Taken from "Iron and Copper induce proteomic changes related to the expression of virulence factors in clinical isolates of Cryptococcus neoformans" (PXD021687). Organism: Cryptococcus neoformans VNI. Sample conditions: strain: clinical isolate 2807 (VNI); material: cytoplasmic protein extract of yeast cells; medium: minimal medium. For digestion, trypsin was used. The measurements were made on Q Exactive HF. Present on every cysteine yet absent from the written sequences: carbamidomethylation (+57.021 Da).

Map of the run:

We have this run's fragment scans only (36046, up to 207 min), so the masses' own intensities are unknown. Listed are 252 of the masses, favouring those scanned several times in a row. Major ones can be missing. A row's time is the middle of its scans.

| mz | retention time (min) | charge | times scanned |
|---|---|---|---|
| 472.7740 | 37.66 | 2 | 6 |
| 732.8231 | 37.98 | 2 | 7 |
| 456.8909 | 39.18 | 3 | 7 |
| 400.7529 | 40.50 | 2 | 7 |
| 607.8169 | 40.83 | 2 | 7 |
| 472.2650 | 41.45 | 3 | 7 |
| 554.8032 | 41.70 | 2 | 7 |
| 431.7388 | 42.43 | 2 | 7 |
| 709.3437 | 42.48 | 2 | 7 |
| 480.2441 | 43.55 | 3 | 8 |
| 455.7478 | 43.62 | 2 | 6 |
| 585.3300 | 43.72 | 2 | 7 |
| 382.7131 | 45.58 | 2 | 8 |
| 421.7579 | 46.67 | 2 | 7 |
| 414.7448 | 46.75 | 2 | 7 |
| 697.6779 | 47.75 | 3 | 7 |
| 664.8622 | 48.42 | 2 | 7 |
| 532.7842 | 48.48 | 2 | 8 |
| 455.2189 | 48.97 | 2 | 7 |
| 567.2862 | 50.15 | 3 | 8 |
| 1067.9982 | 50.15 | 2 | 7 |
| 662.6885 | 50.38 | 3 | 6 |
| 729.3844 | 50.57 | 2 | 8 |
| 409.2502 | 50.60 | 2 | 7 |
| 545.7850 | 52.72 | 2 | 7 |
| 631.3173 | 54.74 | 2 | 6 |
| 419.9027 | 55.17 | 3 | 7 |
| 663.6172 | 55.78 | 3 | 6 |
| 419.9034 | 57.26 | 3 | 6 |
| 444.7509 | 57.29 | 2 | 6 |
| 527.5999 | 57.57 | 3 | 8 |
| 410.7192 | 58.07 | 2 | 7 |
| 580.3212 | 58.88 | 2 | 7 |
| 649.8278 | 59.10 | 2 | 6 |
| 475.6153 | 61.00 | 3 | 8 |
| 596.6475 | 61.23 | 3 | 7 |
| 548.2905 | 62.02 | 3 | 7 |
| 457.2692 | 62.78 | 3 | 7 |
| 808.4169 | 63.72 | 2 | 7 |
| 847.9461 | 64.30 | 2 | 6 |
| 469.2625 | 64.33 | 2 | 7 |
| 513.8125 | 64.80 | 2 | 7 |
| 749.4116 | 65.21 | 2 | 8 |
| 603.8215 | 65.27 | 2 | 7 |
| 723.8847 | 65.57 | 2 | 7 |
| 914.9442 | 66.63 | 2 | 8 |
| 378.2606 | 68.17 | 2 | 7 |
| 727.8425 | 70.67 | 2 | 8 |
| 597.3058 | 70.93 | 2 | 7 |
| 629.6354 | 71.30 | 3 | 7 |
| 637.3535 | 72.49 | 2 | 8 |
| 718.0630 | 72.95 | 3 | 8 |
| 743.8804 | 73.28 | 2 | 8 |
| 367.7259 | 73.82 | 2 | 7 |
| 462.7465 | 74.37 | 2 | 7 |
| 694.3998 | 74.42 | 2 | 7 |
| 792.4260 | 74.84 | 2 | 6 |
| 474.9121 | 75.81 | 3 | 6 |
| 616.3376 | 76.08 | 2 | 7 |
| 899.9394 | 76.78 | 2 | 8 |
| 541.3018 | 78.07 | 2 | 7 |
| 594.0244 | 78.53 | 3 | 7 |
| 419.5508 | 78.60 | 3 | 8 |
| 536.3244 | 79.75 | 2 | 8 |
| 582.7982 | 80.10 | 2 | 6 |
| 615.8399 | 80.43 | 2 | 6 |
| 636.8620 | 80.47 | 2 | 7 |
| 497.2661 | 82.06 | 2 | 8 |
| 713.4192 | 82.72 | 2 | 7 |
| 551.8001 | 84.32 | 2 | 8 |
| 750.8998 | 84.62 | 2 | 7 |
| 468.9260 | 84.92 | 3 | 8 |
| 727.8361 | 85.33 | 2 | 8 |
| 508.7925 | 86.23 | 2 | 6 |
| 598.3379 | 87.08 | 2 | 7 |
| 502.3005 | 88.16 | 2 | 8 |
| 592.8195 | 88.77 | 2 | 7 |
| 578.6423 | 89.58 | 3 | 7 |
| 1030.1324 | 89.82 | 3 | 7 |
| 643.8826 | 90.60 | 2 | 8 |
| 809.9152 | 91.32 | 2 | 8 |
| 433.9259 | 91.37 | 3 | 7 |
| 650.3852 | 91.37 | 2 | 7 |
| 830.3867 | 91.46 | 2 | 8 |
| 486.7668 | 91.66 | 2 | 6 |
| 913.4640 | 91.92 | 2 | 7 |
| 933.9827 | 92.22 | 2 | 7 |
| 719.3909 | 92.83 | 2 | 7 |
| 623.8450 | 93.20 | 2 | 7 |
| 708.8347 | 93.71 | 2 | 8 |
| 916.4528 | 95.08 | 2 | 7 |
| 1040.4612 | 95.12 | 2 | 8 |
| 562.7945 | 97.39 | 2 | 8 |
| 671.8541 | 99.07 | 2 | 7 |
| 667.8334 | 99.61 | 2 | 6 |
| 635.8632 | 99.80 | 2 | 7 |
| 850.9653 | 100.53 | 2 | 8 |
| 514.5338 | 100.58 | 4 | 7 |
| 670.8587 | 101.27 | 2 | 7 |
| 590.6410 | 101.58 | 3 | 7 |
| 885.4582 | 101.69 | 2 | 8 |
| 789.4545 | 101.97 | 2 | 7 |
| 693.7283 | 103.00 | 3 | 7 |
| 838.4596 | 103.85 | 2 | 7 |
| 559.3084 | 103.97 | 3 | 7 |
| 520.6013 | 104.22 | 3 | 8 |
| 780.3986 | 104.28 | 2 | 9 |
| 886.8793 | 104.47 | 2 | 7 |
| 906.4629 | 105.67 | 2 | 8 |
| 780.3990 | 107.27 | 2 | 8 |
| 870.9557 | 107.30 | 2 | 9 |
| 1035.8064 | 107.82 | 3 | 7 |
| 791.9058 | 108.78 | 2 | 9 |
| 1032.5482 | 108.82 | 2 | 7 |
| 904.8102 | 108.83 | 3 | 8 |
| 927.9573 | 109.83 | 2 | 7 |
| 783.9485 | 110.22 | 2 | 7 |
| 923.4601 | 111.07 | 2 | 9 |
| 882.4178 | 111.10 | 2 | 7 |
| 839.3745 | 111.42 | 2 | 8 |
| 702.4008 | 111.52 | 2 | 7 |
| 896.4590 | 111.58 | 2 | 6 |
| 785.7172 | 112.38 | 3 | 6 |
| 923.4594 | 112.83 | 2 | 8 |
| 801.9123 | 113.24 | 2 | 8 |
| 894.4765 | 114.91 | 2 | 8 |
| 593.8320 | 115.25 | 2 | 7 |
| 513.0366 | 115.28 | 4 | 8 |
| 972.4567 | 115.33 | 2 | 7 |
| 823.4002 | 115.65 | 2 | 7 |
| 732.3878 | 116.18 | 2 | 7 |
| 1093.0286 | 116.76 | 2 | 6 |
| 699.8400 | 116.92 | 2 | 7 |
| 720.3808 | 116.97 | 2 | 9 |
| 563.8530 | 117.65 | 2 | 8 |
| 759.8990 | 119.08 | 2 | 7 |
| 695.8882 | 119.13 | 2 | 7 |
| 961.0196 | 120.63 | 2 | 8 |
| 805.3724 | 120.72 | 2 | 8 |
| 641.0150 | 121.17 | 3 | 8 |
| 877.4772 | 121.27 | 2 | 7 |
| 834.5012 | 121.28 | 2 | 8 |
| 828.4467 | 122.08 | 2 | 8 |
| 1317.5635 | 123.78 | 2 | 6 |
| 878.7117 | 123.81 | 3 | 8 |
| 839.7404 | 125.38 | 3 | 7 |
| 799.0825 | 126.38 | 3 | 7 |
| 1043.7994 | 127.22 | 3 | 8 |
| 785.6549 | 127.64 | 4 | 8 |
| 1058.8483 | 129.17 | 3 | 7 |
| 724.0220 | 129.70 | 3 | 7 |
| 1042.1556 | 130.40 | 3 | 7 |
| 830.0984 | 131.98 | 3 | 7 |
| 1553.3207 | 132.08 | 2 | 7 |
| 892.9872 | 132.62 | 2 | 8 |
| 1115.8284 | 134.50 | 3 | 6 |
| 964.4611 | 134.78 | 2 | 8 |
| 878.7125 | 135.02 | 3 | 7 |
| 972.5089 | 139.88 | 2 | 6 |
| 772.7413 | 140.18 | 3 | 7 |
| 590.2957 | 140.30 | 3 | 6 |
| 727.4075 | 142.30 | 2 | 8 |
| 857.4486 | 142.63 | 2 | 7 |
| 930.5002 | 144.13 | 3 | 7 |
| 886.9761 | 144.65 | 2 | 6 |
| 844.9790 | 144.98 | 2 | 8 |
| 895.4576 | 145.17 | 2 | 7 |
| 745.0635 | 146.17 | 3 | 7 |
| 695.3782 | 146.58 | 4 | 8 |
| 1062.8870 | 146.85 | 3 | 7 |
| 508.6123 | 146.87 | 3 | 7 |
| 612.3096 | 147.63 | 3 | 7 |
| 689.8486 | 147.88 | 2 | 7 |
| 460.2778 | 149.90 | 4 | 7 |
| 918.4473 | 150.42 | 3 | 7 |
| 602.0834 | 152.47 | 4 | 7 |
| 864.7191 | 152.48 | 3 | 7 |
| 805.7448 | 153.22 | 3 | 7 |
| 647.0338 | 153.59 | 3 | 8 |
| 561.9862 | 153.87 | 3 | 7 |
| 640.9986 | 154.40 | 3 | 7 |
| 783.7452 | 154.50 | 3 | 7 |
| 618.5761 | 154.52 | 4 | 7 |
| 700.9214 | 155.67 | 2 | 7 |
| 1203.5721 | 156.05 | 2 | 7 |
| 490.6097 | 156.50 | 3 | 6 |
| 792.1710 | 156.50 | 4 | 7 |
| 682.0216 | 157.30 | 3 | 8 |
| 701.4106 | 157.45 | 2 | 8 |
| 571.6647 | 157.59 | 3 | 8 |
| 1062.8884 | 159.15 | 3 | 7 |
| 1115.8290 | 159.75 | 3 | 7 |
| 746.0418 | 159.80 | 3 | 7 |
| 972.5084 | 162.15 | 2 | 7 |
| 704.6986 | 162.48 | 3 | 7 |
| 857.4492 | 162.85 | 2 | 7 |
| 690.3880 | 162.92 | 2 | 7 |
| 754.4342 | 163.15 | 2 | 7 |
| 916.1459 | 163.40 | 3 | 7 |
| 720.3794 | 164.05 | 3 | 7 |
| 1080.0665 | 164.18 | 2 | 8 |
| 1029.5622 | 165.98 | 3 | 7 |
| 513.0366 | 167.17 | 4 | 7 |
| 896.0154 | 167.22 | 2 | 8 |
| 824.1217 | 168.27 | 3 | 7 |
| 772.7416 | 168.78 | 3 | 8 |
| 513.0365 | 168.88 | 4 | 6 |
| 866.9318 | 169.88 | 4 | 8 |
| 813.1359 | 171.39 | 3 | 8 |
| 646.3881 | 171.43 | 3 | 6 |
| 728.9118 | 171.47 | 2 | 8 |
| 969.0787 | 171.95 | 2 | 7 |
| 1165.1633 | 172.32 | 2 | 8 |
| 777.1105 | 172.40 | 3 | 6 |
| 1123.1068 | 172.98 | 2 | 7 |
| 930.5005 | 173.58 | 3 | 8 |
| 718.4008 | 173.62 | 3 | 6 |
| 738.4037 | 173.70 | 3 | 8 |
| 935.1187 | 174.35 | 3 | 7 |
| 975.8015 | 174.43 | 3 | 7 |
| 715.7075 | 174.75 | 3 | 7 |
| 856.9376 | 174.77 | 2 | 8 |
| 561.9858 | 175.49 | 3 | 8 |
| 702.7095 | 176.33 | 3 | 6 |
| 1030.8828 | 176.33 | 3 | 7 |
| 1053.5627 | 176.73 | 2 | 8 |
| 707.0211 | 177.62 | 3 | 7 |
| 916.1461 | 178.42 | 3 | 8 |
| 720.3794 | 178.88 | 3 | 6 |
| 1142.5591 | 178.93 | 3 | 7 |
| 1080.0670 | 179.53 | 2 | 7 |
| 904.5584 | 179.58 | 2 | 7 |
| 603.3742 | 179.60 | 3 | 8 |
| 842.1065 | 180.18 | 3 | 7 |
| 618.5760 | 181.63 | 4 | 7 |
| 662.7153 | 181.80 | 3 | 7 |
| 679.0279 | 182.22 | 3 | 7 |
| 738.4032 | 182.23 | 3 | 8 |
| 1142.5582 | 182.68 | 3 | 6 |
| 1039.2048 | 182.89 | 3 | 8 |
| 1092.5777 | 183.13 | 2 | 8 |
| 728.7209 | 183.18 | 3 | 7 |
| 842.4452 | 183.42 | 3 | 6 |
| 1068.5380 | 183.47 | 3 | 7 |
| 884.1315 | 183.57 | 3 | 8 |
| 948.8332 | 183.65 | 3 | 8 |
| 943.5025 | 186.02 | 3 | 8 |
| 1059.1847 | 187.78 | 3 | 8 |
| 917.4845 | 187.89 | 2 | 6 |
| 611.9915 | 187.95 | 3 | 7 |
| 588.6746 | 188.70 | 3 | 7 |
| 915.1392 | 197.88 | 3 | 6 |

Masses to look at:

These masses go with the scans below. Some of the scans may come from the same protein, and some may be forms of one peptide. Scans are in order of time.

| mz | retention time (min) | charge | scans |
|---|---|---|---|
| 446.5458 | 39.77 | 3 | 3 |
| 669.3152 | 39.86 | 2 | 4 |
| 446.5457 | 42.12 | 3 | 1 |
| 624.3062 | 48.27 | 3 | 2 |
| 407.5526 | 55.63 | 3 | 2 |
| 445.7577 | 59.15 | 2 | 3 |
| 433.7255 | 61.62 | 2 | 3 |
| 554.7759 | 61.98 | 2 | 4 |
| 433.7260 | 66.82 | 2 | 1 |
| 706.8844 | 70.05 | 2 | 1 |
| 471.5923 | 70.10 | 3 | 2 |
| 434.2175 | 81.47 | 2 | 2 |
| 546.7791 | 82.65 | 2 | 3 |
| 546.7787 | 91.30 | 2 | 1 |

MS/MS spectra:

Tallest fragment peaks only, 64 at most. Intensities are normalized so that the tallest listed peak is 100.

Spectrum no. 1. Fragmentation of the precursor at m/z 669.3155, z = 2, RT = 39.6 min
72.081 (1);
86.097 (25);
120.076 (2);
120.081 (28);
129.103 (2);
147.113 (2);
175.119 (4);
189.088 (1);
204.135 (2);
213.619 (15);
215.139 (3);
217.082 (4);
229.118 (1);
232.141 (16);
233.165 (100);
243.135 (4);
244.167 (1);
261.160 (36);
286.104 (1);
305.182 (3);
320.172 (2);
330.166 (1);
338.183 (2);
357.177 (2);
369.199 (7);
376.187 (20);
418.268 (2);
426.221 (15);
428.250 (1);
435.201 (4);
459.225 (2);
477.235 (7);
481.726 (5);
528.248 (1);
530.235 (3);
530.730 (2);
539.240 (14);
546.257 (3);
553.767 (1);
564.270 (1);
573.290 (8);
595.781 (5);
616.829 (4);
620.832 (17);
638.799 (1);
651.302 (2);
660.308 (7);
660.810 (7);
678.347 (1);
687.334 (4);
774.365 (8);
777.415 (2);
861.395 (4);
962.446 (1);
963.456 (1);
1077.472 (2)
Shortlist: {"FIDTSSNFGHGR": "confident"}
From: Large subunit ribosomal protein L3 (CNAG_01884, J9VXE8)
Assigned peaks: y1 (175.12); y2 (232.14); y3 (369.20); y4 (426.22); y5 (573.29); y6 (687.33); y7 (774.37); y8 (861.40); y9 (962.45); y9²⁺ (481.73); y10 (1077.47); y10²⁺ (539.24); y11²⁺ (595.78); b2 (261.16); b3 (376.19); b4 (477.24); b5 (564.27); b6 (651.30); y10-H2O²⁺ (530.24); y10-NH3²⁺ (530.73); b4-H2O (459.23); b5-H2O (546.26); a2 (233.17); p-H2O²⁺ (660.31); p-NH3²⁺ (660.81); int. TS (189.09); int. DT (217.08); int. ID (229.12); int. IDT (330.17); imm L/I (86.10); imm F (120.08); y9 isotope (963.46)

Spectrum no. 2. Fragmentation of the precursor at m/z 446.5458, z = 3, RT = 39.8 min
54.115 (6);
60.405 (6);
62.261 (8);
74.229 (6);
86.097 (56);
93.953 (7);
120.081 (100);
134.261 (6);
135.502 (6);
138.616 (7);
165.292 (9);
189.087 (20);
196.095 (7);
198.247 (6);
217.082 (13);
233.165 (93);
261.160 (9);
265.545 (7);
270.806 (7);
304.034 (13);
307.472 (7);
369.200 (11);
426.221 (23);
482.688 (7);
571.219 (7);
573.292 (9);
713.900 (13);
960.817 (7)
The same neutral mass as scan 1, at another charge and at about the same time. Recurring here: that scan's b2, y3, y4 and y5.
Shortlist: {"FIDTSSNFGHGR": "probable"}
From: Large subunit ribosomal protein L3 (CNAG_01884, J9VXE8)
Assigned peaks: y3 (369.20); y4 (426.22); y5 (573.29); b2 (261.16); a2 (233.17); int. TS (189.09); int. DT (217.08); imm L/I (86.10); imm F (120.08)

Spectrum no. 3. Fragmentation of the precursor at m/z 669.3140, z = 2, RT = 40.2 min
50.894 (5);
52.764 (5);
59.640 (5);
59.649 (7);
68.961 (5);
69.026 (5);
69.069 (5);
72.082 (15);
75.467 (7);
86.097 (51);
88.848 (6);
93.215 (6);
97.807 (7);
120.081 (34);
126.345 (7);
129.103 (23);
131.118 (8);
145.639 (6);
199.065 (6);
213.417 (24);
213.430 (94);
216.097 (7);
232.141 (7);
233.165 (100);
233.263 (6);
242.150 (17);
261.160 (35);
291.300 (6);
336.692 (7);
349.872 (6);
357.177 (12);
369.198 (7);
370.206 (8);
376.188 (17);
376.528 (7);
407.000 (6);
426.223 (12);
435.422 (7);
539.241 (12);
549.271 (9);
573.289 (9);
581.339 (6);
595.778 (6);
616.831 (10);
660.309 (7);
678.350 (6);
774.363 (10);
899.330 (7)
The same neutral mass as scan 2, at another charge and at about the same time. The peaks in common include scan 2's b2, y3, y4 and y5.
Shortlist: {"FIDTSSNFGHGR": "confident"}
From: Large subunit ribosomal protein L3 (CNAG_01884, J9VXE8)
Assigned peaks: y2 (232.14); y3 (369.20); y4 (426.22); y5 (573.29); y7 (774.36); y10²⁺ (539.24); y11²⁺ (595.78); b2 (261.16); b3 (376.19); a2 (233.17); p-H2O²⁺ (660.31); imm L/I (86.10); imm F (120.08)

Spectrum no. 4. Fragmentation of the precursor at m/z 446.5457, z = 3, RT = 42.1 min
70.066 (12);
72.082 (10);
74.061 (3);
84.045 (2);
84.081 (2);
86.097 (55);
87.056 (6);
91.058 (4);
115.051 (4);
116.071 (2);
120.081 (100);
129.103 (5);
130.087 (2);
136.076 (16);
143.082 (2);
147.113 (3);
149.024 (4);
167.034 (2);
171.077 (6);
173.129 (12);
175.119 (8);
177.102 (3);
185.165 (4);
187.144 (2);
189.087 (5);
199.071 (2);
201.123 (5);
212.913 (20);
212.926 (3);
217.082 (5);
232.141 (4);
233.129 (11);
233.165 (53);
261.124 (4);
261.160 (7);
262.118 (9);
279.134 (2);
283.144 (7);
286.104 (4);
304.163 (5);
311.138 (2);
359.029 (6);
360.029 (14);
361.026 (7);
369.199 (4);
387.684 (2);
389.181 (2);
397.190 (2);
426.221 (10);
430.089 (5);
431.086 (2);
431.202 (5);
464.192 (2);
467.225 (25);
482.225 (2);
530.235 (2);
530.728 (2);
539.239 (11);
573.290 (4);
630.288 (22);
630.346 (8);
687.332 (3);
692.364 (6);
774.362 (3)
The same precursor as scan 2, but 2 min later. The peaks in common include that scan's b2, y3, y4 and y5.
Shortlist: {"FIDTSSNFGHGR": "confident"}
From: Large subunit ribosomal protein L3 (CNAG_01884, J9VXE8)
Assigned peaks: y1 (175.12); y2 (232.14); y3 (369.20); y4 (426.22); y5 (573.29); y6 (687.33); y7 (774.36); y7²⁺ (387.68); y8²⁺ (431.20); y10²⁺ (539.24); b2 (261.16); y10-H2O²⁺ (530.24); y10-NH3²⁺ (530.73); a2 (233.17); int. TS-H2O (171.08); int. TS (189.09); int. DT-H2O (199.07); int. DT (217.08); int. NF (262.12); imm T (74.06); imm L/I (86.10); imm N (87.06); imm F (120.08)

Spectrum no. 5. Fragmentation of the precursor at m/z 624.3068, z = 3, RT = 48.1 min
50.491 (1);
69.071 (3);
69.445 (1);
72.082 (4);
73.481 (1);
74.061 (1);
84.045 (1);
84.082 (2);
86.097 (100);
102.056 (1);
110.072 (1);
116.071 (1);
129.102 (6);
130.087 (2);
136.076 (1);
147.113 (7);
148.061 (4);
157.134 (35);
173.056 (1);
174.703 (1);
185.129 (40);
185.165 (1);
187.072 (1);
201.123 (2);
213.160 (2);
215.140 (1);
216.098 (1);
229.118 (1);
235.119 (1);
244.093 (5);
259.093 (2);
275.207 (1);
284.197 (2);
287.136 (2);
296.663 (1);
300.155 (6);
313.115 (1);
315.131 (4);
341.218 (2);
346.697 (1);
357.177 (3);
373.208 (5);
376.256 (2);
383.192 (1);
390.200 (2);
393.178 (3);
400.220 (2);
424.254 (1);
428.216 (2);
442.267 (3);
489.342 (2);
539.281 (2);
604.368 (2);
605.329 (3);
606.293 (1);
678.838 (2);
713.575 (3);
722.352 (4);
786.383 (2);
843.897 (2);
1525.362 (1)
Shortlist: {"IAN[+0.9840]GASGSSGSTEFDLTKK": "confident"}
From: Large subunit ribosomal protein L3 (CNAG_01884, J9VXE8)
Assigned peaks: y1 (147.11); y1²⁺ (74.06); y2 (275.21); y3 (376.26); y4 (489.34); y5 (604.37); y13²⁺ (678.84); y14²⁺ (722.35); y16²⁺ (786.38); y17²⁺ (843.90); b2 (185.13); b3 (300.16); b4 (357.18); b5 (428.22); y1-H2O (129.10); y1-NH3 (130.09); a2 (157.13); a5 (400.22); int. N[+0.9840]G (173.06); int. AN[+0.9840] (187.07); int. DL-CO (201.12); int. LT (215.14); int. GAS (216.10); int. DL (229.12); int. AN[+0.9840]G (244.09); int. AN[+0.9840]GA (315.13); imm E-H2O (84.05); imm K-NH3 (84.08); imm L/I (86.10); imm E (102.06)

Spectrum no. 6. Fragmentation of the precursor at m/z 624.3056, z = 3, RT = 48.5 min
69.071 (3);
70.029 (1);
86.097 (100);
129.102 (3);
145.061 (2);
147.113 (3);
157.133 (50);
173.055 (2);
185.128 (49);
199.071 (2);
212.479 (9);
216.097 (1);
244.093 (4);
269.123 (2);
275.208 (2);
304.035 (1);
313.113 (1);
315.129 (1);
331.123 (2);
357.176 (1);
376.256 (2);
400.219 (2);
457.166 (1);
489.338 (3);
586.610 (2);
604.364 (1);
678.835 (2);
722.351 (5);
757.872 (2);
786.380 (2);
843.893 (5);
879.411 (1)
Same precursor as scan 5 and at about the same time. Shared peaks include that scan's y2, y3, y4, y5, y13²⁺, y14²⁺, y16²⁺ and y17²⁺.
Shortlist: {"IAN[+0.9840]GASGSSGSTEFDLTKK": "confident"}
From: Large subunit ribosomal protein L3 (CNAG_01884, J9VXE8)
Assigned peaks: y1 (147.11); y2 (275.21); y3 (376.26); y4 (489.34); y5 (604.36); y13²⁺ (678.84); y14²⁺ (722.35); y15²⁺ (757.87); y16²⁺ (786.38); y17²⁺ (843.89); y18²⁺ (879.41); y18³⁺ (586.61); b2 (185.13); b4 (357.18); y1-H2O (129.10); a2 (157.13); int. SG (145.06); int. N[+0.9840]G (173.06); int. GAS (216.10); int. AN[+0.9840]G (244.09); int. AN[+0.9840]GA (315.13); int. N[+0.9840]GAS (331.12); imm L/I (86.10)

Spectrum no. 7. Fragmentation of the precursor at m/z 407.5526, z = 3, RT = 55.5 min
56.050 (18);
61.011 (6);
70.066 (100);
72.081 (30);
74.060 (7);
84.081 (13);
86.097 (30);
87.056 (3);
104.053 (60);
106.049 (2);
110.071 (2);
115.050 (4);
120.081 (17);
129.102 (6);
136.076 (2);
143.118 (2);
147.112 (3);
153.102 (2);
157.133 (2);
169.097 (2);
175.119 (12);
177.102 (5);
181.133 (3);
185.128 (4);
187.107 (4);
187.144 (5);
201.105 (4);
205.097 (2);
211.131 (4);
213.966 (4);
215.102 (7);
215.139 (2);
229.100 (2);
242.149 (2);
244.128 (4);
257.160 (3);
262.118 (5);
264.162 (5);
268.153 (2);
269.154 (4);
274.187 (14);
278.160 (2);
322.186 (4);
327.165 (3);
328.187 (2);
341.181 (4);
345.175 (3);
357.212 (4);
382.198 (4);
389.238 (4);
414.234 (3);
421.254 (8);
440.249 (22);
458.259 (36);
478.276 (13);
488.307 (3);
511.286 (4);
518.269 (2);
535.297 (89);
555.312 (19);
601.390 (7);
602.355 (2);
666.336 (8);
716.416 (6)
Shortlist: {"KDITPMGGFVR": "confident"}
From: Large subunit ribosomal protein L3 (CNAG_01884, J9VXE8)
Assigned peaks: y1 (175.12); y2 (274.19); y3 (421.25); y3²⁺ (211.13); y4 (478.28); y5 (535.30); y5²⁺ (268.15); y6 (666.34); y7²⁺ (382.20); b2 (244.13); b3 (357.21); b4 (458.26); b5 (555.31); b5²⁺ (278.16); y2-NH3 (257.16); y5-NH3 (518.27); b4-H2O (440.25); b5-H2O²⁺ (269.15); int. GG-CO (87.06); int. GG (115.05); int. GF-CO (177.10); int. IT-CO (187.14); int. PM-CO (201.11); int. GF (205.10); int. IT (215.14); int. PM (229.10); int. GGF (262.12); imm P (70.07); imm V (72.08); imm T (74.06); imm K-NH3 (84.08); imm L/I (86.10); imm M (104.05); imm F (120.08)

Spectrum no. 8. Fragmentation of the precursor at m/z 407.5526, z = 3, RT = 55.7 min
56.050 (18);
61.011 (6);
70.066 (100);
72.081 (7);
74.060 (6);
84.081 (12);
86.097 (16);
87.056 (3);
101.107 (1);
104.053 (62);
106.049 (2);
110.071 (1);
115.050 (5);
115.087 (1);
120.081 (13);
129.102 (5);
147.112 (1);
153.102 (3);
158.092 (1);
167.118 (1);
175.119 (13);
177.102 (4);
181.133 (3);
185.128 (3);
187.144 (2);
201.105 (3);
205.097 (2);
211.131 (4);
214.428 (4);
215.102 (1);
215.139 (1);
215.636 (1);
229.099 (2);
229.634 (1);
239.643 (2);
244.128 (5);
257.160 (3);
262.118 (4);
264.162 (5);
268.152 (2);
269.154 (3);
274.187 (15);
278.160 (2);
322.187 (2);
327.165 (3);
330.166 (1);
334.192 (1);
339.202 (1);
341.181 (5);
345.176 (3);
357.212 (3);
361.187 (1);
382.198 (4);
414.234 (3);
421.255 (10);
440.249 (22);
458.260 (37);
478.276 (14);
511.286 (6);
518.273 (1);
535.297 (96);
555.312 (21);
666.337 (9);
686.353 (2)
The same precursor as scan 7 and at about the same time. Shared peaks include scan 7's y2, y3, y3²⁺, y4, y5, y5²⁺, y6 and y7²⁺.
Shortlist: {"KDITPMGGFVR": "confident"}
From: Large subunit ribosomal protein L3 (CNAG_01884, J9VXE8)
Assigned peaks: y1 (175.12); y2 (274.19); y3 (421.26); y3²⁺ (211.13); y4 (478.28); y4²⁺ (239.64); y5 (535.30); y5²⁺ (268.15); y6 (666.34); y7²⁺ (382.20); b2 (244.13); b3 (357.21); b4 (458.26); b4²⁺ (229.63); b5 (555.31); b5²⁺ (278.16); b6 (686.35); y1-NH3 (158.09); y2-NH3 (257.16); y5-NH3 (518.27); b3-H2O (339.20); b4-H2O (440.25); b5-H2O²⁺ (269.15); a1 (101.11); int. GG-CO (87.06); int. GG (115.05); int. GF-CO (177.10); int. IT-CO (187.14); int. PM-CO (201.11); int. GF (205.10); int. IT (215.14); int. PM (229.10); int. GGF (262.12); int. DIT (330.17); int. GGFV (361.19); imm P (70.07); imm V (72.08); imm T (74.06); imm K-NH3 (84.08); imm L/I (86.10); imm M (104.05); imm F (120.08)

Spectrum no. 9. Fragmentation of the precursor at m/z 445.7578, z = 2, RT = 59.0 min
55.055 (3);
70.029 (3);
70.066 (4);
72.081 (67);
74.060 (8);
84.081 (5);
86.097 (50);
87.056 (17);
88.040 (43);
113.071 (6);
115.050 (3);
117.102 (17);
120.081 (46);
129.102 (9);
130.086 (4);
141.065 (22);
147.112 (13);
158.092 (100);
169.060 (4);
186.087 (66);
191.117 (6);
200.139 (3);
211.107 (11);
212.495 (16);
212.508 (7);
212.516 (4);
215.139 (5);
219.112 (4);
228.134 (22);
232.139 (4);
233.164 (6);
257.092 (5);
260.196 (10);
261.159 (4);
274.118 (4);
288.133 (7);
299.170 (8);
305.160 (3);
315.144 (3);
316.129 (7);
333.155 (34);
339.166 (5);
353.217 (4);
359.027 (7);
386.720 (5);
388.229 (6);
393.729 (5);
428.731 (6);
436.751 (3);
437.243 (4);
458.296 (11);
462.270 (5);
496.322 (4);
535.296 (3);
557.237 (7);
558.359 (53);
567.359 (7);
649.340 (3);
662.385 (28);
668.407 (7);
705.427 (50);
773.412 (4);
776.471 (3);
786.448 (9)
Shortlist: {"NAFLGQLK": "confident"}
From: Large subunit ribosomal protein L3 (CNAG_01884, J9VXE8)
Assigned peaks: y1 (147.11); y2 (260.20); y5 (558.36); y6 (705.43); y6²⁺ (353.22); y7 (776.47); b2 (186.09); b3 (333.16); y1-H2O (129.10); y1-NH3 (130.09); b2-NH3 (169.06); b3-H2O (315.14); b3-NH3 (316.13); a1 (87.06); a2 (158.09); a3 (305.16); p-H2O²⁺ (436.75); p-NH3²⁺ (437.24); int. AF-CO (191.12); int. AF (219.11); int. FL-CO (233.16); int. FL (261.16); int. LGQ (299.17); imm K-NH3 (84.08); imm L/I (86.10); imm F (120.08)

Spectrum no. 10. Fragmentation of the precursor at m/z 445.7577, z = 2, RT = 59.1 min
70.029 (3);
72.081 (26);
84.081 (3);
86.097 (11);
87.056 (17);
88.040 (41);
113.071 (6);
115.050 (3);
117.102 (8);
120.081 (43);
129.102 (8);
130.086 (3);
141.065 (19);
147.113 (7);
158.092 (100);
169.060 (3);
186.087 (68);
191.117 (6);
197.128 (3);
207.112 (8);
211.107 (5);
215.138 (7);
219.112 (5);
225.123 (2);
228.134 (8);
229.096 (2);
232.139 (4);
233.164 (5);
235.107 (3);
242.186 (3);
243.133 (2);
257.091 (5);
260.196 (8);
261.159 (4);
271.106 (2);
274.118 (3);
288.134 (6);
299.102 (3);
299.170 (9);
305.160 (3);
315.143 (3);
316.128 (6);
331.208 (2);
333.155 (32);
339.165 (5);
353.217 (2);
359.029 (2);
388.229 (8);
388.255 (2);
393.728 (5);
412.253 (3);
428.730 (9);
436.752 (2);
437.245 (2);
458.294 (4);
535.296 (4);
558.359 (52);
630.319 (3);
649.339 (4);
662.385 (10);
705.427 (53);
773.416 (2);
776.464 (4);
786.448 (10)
The same precursor as scan 9 and at about the same time. Shared peaks include that scan's b2, b3, y1, y2, y5, y6, y6²⁺ and y7.
Shortlist: {"NAFLGQLK": "confident"}
From: Large subunit ribosomal protein L3 (CNAG_01884, J9VXE8)
Assigned peaks: y1 (147.11); y2 (260.20); y3 (388.26); y5 (558.36); y6 (705.43); y6²⁺ (353.22); y7 (776.46); b2 (186.09); b3 (333.16); y1-H2O (129.10); y1-NH3 (130.09); y2-H2O (242.19); b2-NH3 (169.06); b3-H2O (315.14); b3-NH3 (316.13); a1 (87.06); a2 (158.09); a3 (305.16); p-H2O²⁺ (436.75); p-NH3²⁺ (437.25); int. AF-CO (191.12); int. AF (219.11); int. FL-CO (233.16); int. FL (261.16); int. LGQ (299.17); int. LGQL (412.25); imm K-NH3 (84.08); imm L/I (86.10); imm F (120.08)

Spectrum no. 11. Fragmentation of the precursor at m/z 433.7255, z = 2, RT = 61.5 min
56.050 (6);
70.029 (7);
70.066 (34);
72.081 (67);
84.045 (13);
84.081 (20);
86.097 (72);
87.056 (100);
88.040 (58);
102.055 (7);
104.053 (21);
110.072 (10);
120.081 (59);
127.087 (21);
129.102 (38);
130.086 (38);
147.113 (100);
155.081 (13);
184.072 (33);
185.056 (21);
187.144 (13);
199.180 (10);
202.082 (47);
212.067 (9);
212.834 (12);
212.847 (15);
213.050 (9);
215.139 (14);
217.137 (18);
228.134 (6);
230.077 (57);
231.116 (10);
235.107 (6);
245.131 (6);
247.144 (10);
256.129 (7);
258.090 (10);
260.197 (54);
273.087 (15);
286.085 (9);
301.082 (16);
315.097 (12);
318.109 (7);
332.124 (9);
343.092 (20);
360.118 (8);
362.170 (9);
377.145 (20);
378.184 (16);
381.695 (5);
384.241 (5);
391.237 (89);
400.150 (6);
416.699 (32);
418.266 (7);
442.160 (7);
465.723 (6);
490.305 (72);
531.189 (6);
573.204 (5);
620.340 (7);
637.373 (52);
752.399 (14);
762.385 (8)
Shortlist: {"NDFVMIK": "confident"}
From: Large subunit ribosomal protein L3 (CNAG_01884, J9VXE8)
Assigned peaks: y1 (147.11); y2 (260.20); y3 (391.24); y4 (490.31); y5 (637.37); y6 (752.40); b2 (230.08); b3 (377.15); y1-H2O (129.10); y1-NH3 (130.09); b2-H2O (212.07); b2-NH3 (213.05); b3-NH3 (360.12); a1 (87.06); a2 (202.08); int. MI-CO (217.14); int. VM (231.12); int. MI (245.13); int. FV (247.14); int. DFV (362.17); int. FVM (378.18); imm V (72.08); imm K-NH3 (84.08); imm L/I (86.10); imm D (88.04); imm M (104.05); imm F (120.08)

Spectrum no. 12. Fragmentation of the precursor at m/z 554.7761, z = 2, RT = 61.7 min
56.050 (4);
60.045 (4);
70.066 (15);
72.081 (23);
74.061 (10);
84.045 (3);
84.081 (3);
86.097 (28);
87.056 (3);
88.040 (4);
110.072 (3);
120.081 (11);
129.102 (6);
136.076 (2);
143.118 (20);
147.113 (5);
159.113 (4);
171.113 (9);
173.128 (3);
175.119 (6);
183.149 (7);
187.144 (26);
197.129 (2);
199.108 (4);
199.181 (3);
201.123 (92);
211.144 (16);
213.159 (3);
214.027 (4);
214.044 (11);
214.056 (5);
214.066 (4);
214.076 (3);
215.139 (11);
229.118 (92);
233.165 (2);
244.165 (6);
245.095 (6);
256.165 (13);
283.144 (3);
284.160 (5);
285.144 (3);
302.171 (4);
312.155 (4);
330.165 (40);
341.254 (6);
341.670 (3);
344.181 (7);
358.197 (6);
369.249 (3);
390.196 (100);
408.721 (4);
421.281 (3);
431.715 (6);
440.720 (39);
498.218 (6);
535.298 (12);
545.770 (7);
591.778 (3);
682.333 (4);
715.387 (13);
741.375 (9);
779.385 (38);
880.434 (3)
Shortlist: {"DITPM[+15.9949]GGFVR": "confident"}
From: Large subunit ribosomal protein L3 (CNAG_01884, J9VXE8)
Assigned peaks: y1 (175.12); y5 (535.30); y6 (682.33); y6²⁺ (341.67); y7 (779.39); y7²⁺ (390.20); y8 (880.43); y8²⁺ (440.72); b2 (229.12); b3 (330.17); y7-CH4SO (715.39); y7-CH4SO²⁺ (358.20); y8-CH4SO²⁺ (408.72); y8-H2O²⁺ (431.72); b3-H2O (312.16); a1 (88.04); a2 (201.12); a3 (302.17); p-H2O²⁺ (545.77); int. TP-CO (171.11); int. IT-CO (187.14); int. IT-H2O (197.13); int. TP (199.11); int. IT (215.14); int. PM[+15.9949] (245.10); imm P (70.07); imm V (72.08); imm T (74.06); imm L/I (86.10); imm F (120.08)

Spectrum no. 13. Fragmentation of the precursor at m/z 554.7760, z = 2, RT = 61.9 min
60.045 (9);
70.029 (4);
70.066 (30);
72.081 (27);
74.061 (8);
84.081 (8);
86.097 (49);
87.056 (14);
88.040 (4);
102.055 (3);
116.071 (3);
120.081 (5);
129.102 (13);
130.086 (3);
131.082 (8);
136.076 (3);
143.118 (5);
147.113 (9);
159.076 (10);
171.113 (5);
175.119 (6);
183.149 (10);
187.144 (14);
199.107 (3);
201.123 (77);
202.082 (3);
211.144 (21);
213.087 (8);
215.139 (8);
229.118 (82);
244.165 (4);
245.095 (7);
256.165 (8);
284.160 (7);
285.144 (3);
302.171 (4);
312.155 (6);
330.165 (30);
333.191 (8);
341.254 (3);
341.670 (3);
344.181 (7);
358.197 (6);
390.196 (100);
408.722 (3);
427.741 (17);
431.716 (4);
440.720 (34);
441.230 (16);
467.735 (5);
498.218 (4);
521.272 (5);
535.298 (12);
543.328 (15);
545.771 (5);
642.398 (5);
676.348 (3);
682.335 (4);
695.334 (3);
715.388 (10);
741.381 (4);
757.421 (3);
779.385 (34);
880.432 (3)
The same precursor as scan 12 and at about the same time. The peaks in common include that scan's y1, y5, y6, y6²⁺, y7, y7²⁺, y8 and y8²⁺.
Shortlist: {"DITPM[+15.9949]GGFVR": "confident"}
From: Large subunit ribosomal protein L3 (CNAG_01884, J9VXE8)
Assigned peaks: y1 (175.12); y5 (535.30); y6 (682.34); y6²⁺ (341.67); y7 (779.39); y7²⁺ (390.20); y8 (880.43); y8²⁺ (440.72); b2 (229.12); b3 (330.17); y7-CH4SO (715.39); y7-CH4SO²⁺ (358.20); y8-CH4SO²⁺ (408.72); y8-H2O²⁺ (431.72); b3-H2O (312.16); a1 (88.04); a2 (201.12); a3 (302.17); p-H2O²⁺ (545.77); int. TP-CO (171.11); int. IT-CO (187.14); int. TP (199.11); int. IT (215.14); int. PM[+15.9949] (245.10); imm P (70.07); imm V (72.08); imm T (74.06); imm L/I (86.10); imm F (120.08)

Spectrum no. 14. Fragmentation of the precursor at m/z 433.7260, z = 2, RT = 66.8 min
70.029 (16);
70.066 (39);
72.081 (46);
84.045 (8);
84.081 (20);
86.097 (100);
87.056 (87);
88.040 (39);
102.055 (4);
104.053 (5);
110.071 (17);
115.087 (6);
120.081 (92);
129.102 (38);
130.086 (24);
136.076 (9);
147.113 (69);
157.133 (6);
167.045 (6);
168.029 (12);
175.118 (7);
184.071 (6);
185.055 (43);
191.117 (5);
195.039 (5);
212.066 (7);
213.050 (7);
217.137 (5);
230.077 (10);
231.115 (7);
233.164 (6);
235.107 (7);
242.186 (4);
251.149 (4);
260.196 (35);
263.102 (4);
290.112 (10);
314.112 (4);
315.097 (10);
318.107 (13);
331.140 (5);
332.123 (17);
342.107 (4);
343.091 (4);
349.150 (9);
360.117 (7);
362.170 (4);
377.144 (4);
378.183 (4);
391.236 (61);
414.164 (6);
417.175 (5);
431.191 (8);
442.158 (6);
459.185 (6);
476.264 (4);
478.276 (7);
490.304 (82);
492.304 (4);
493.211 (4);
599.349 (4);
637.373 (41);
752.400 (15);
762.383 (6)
The same precursor as scan 11, but 5 min later. Recurring here: scan 11's b2, b3, y1, y2, y3, y4, y5 and y6.
Shortlist: {"NDFVMIK": "confident"}
From: Large subunit ribosomal protein L3 (CNAG_01884, J9VXE8)
Assigned peaks: y1 (147.11); y2 (260.20); y3 (391.24); y4 (490.30); y5 (637.37); y6 (752.40); b2 (230.08); b3 (377.14); y1-H2O (129.10); y1-NH3 (130.09); y2-H2O (242.19); b2-H2O (212.07); b2-NH3 (213.05); b3-NH3 (360.12); b4-NH3 (459.19); a1 (87.06); a3 (349.15); int. VM (231.12); int. DF-CO (235.11); int. DF (263.10); int. DFV (362.17); int. FVM (378.18); int. DFVM (493.21); imm V (72.08); imm K-NH3 (84.08); imm L/I (86.10); imm D (88.04); imm M (104.05); imm F (120.08)

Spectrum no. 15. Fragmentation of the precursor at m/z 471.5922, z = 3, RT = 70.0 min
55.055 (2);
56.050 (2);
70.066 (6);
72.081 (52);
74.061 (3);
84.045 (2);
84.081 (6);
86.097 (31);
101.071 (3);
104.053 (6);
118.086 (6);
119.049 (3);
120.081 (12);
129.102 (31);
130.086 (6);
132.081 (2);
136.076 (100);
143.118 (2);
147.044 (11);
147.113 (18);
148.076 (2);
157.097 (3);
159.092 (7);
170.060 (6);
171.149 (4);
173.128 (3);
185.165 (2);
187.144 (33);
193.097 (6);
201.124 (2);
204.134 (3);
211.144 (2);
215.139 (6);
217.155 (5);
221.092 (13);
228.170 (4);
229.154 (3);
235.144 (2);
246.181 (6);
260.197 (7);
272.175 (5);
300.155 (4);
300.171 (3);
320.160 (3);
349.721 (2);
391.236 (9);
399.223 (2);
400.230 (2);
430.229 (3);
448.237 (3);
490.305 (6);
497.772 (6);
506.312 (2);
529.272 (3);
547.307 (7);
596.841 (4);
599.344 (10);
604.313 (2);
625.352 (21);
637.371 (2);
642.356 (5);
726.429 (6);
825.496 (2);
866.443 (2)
Against scan 14, this peptide measures about 546.32 Da heavier. Shared peaks include that scan's y1, y2, y3, y4 and y5.
Shortlist: {"YGVVKNDFVMIK": "confident"}
From: Large subunit ribosomal protein L3 (CNAG_01884, J9VXE8)
Assigned peaks: y1 (147.11); y1²⁺ (74.06); y2 (260.20); y3 (391.24); y4 (490.31); y5 (637.37); y7 (866.44); y8²⁺ (497.77); y9²⁺ (547.31); y10²⁺ (596.84); y11²⁺ (625.35); b2 (221.09); b3 (320.16); y1-H2O (129.10); y1-NH3 (130.09); a2 (193.10); int. GV (157.10); int. VK (228.17); imm V (72.08); imm K-NH3 (84.08); imm L/I (86.10); imm M (104.05); imm F (120.08); imm Y (136.08)

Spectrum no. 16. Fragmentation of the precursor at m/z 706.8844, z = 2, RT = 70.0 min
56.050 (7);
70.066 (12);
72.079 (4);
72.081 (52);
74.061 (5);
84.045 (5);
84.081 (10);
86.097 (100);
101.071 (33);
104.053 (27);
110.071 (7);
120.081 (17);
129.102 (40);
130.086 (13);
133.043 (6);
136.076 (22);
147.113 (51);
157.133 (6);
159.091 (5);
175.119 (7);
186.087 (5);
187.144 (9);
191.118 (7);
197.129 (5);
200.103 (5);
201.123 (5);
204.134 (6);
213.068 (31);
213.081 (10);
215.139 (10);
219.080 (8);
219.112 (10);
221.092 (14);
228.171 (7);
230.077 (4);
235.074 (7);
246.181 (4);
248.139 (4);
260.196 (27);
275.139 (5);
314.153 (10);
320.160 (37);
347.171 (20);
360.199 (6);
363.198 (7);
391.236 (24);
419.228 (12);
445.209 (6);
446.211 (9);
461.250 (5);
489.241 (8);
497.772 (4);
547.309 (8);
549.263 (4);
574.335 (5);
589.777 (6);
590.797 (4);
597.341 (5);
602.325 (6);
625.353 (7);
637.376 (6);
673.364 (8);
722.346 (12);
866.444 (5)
Same neutral mass as scan 15, in a different charge state and at about the same time. Shared peaks include scan 15's y1, y2, y3, y5, y7, y8²⁺, y9²⁺ and y11²⁺.
Shortlist: {"YGVVKNDFVMIK": "confident"}
From: Large subunit ribosomal protein L3 (CNAG_01884, J9VXE8)
Assigned peaks: y1 (147.11); y2 (260.20); y3 (391.24); y5 (637.38); y7 (866.44); y8²⁺ (497.77); y9²⁺ (547.31); y11²⁺ (625.35); b2 (221.09); b3 (320.16); b4 (419.23); y1-H2O (129.10); y1-NH3 (130.09); int. VK (228.17); int. ND (230.08); imm V (72.08); imm K-NH3 (84.08); imm L/I (86.10); imm M (104.05); imm F (120.08); imm Y (136.08)

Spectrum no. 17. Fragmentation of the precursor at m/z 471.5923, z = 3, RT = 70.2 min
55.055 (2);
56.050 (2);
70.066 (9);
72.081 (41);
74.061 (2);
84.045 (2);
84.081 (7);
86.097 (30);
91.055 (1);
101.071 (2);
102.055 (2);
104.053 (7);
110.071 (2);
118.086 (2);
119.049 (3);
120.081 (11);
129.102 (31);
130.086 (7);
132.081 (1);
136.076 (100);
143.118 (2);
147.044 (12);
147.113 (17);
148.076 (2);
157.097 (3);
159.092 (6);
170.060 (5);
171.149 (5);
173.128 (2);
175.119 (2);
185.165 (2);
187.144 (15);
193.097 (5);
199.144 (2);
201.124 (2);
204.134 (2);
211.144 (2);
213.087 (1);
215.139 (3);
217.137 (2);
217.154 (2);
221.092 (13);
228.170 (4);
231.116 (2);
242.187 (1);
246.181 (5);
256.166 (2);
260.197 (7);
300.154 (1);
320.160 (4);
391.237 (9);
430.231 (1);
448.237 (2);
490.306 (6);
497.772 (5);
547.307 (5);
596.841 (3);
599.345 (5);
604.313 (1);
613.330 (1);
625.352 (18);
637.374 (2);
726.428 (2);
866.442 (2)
Same precursor as scan 15 and at about the same time. Recurring here: scan 15's y3, y4, y5, y7, y8²⁺, y9²⁺, y10²⁺ and y11²⁺.
Shortlist: {"YGVVKNDFVMIK": "confident"}
From: Large subunit ribosomal protein L3 (CNAG_01884, J9VXE8)
Assigned peaks: y1 (147.11); y1²⁺ (74.06); y2 (260.20); y3 (391.24); y4 (490.31); y5 (637.37); y7 (866.44); y8²⁺ (497.77); y9²⁺ (547.31); y10²⁺ (596.84); y11²⁺ (625.35); b2 (221.09); b3 (320.16); y1-H2O (129.10); y1-NH3 (130.09); y2-H2O (242.19); a2 (193.10); int. GV (157.10); int. VV-CO (171.15); int. VV (199.14); int. VK (228.17); int. VM (231.12); int. GVV (256.17); imm V (72.08); imm K-NH3 (84.08); imm L/I (86.10); imm M (104.05); imm F (120.08); imm Y (136.08)

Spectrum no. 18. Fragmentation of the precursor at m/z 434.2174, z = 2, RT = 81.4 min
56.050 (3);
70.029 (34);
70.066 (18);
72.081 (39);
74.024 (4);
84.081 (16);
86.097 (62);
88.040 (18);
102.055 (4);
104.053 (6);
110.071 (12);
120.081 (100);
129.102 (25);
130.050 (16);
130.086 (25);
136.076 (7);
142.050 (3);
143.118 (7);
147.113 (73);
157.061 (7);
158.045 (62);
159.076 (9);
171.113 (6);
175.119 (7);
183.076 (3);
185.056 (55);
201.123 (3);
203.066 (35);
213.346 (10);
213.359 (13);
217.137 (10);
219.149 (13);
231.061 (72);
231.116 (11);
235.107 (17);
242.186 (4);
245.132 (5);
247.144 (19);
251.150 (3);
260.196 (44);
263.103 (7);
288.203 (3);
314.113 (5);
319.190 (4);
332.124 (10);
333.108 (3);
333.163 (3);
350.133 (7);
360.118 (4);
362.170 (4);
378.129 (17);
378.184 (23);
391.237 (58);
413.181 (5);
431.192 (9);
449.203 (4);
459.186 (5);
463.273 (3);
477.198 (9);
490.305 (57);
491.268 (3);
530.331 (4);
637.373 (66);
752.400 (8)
Compared with scan 14, this peptide measures about 0.98 Da heavier. Recurring here: that scan's y1, y2, y3, y4, y5 and y6. Moved by the same mass: scan 14's b2 to 231.06, b3 to 378.13.
Shortlist: {"N[+0.9840]DFVMIK": "confident"}
From: Large subunit ribosomal protein L3 (CNAG_01884, J9VXE8)
Assigned peaks: y1 (147.11); y2 (260.20); y3 (391.24); y4 (490.31); y5 (637.37); y5²⁺ (319.19); y6 (752.40); b2 (231.06); b3 (378.13); b4 (477.20); y1-H2O (129.10); y1-NH3 (130.09); y2-H2O (242.19); b3-H2O (360.12); b4-H2O (459.19); a1 (88.04); a2 (203.07); a3 (350.13); a4 (449.20); int. MI-CO (217.14); int. FV-CO (219.15); int. VM (231.12); int. DF-CO (235.11); int. MI (245.13); int. FV (247.14); int. DF (263.10); int. DFV (362.17); int. FVM (378.18); int. FVMI (491.27); imm V (72.08); imm K-NH3 (84.08); imm L/I (86.10); imm M (104.05); imm F (120.08)

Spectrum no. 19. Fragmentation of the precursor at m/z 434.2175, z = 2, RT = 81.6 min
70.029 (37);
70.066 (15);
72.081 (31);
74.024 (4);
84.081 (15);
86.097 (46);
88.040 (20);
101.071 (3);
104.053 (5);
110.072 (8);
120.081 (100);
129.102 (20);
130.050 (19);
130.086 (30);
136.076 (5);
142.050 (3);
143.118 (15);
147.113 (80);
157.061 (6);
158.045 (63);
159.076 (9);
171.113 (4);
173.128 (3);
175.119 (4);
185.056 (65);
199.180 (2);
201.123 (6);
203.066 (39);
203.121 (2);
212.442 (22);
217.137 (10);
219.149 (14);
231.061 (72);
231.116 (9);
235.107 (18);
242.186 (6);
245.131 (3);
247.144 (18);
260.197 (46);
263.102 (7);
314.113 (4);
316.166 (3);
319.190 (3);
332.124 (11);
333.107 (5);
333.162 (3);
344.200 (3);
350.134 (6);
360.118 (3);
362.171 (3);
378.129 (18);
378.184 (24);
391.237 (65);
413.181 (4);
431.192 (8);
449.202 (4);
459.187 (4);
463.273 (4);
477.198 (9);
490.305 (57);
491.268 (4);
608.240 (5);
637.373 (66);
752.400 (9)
The same precursor as scan 18 and at about the same time. Shared peaks include that scan's b4, y1, y2, y3, y4, y5, y5²⁺ and y6.
Shortlist: {"N[+0.9840]DFVMIK": "confident"}
From: Large subunit ribosomal protein L3 (CNAG_01884, J9VXE8)
Assigned peaks: y1 (147.11); y2 (260.20); y3 (391.24); y4 (490.31); y5 (637.37); y5²⁺ (319.19); y6 (752.40); b2 (231.06); b3 (378.13); b4 (477.20); b5 (608.24); y1-H2O (129.10); y1-NH3 (130.09); y2-H2O (242.19); b3-H2O (360.12); b4-H2O (459.19); a1 (88.04); a2 (203.07); a3 (350.13); a4 (449.20); int. VM-CO (203.12); int. MI-CO (217.14); int. FV-CO (219.15); int. VM (231.12); int. DF-CO (235.11); int. MI (245.13); int. FV (247.14); int. DF (263.10); int. VMI (344.20); int. DFV (362.17); int. FVM (378.18); int. FVMI (491.27); imm V (72.08); imm K-NH3 (84.08); imm L/I (86.10); imm M (104.05); imm F (120.08)

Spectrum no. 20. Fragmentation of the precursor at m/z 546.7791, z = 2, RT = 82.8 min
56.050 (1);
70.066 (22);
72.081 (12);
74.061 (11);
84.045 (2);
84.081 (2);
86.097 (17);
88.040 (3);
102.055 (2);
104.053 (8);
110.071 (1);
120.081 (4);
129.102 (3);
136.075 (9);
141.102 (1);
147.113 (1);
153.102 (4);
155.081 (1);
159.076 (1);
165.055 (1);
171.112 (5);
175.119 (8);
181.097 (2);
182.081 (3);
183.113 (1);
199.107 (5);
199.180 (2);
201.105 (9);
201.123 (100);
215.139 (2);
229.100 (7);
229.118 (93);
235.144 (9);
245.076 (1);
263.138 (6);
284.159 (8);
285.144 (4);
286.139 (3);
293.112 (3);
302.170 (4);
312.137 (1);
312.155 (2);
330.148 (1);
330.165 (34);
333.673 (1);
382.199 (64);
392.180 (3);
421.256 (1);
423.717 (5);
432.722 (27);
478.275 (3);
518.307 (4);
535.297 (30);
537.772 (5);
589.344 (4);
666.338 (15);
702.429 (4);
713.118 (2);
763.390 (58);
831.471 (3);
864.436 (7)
Against scan 13, this peptide measures about 15.99 Da lighter. Recurring here: that scan's b2, b3, y1 and y5. Shifted by that mass, divided by the ion's charge: that scan's y6 to 666.34, y6²⁺ to 333.67, y7 to 763.39, y7²⁺ to 382.20, y8 to 864.44.
Shortlist: {"DITPMGGFVR": "confident"}
From: Large subunit ribosomal protein L3 (CNAG_01884, J9VXE8)
Assigned peaks: y1 (175.12); y3 (421.26); y4 (478.28); y5 (535.30); y6 (666.34); y6²⁺ (333.67); y7 (763.39); y7²⁺ (382.20); y8 (864.44); y8²⁺ (432.72); b2 (229.12); b3 (330.17); y8-H2O²⁺ (423.72); b3-H2O (312.16); a1 (88.04); a2 (201.12); a3 (302.17); p-H2O²⁺ (537.77); int. TP-CO (171.11); int. TP-H2O (181.10); int. TP (199.11); int. PM-CO (201.11); int. IT (215.14); int. PM (229.10); int. TPM-H2O (312.14); int. TPM (330.15); imm P (70.07); imm V (72.08); imm T (74.06); imm L/I (86.10); imm M (104.05); imm F (120.08)

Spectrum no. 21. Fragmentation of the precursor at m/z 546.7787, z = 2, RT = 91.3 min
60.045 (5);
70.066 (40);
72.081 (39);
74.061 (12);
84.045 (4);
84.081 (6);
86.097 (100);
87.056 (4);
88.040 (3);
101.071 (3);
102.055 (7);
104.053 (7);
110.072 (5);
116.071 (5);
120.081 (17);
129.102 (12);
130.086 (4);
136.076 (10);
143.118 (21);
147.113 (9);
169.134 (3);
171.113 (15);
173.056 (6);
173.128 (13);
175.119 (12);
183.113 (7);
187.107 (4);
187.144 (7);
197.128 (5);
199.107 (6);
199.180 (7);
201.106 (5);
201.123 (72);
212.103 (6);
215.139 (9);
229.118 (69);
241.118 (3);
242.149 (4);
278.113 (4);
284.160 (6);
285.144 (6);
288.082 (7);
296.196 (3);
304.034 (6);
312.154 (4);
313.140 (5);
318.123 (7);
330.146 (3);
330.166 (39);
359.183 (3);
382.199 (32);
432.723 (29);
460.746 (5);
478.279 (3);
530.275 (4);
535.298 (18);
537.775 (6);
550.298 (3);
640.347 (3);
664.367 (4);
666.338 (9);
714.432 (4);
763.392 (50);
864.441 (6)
The same precursor as scan 20, but 8 min later. The peaks in common include scan 20's y1, y4, y5, y6, y7, y7²⁺, y8 and y8²⁺.
Shortlist: {"DITPMGGFVR": "confident"}
From: Large subunit ribosomal protein L3 (CNAG_01884, J9VXE8)
Assigned peaks: y1 (175.12); y4 (478.28); y5 (535.30); y6 (666.34); y7 (763.39); y7²⁺ (382.20); y8 (864.44); y8²⁺ (432.72); b2 (229.12); b3 (330.17); b3-H2O (312.15); a1 (88.04); a2 (201.12); p-H2O²⁺ (537.78); int. TP-CO (171.11); int. IT-CO (187.14); int. IT-H2O (197.13); int. TP (199.11); int. IT (215.14); int. TPM (330.15); imm P (70.07); imm V (72.08); imm T (74.06); imm L/I (86.10); imm M (104.05); imm F (120.08)

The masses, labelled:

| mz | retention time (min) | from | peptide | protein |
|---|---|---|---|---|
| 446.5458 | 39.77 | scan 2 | FIDTSSNFGHGR | Large subunit ribosomal protein L3 (J9VXE8) |
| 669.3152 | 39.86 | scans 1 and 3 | FIDTSSNFGHGR | Large subunit ribosomal protein L3 (J9VXE8) |
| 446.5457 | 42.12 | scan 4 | FIDTSSNFGHGR | Large subunit ribosomal protein L3 (J9VXE8) |
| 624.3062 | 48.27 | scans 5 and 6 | IAN[+0.9840]GASGSSGSTEFDLTKK | Large subunit ribosomal protein L3 (J9VXE8) |
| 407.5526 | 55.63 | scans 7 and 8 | KDITPMGGFVR | Large subunit ribosomal protein L3 (J9VXE8) |
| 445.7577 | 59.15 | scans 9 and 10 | NAFLGQLK | Large subunit ribosomal protein L3 (J9VXE8) |
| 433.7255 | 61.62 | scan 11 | NDFVMIK | Large subunit ribosomal protein L3 (J9VXE8) |
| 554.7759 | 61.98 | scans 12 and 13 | DITPM[+15.9949]GGFVR | Large subunit ribosomal protein L3 (J9VXE8) |
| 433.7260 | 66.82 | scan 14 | NDFVMIK | Large subunit ribosomal protein L3 (J9VXE8) |
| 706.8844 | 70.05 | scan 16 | YGVVKNDFVMIK | Large subunit ribosomal protein L3 (J9VXE8) |
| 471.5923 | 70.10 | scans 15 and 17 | YGVVKNDFVMIK | Large subunit ribosomal protein L3 (J9VXE8) |
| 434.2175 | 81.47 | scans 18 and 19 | N[+0.9840]DFVMIK | Large subunit ribosomal protein L3 (J9VXE8) |
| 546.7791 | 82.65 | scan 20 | DITPMGGFVR | Large subunit ribosomal protein L3 (J9VXE8) |
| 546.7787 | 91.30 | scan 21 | DITPMGGFVR | Large subunit ribosomal protein L3 (J9VXE8) |

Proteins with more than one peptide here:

- Scans 1, 2, 3, 4, 5, 6, 7, 8, 9, 10, 11, 12, 13, 14, 15, 16, 17, 18, 19, 20 and 21: 7 peptides of Large subunit ribosomal protein L3 (CNAG_01884, J9VXE8). These scans cover residues 286-326, 359-370 and 378-385 of its 390 residues.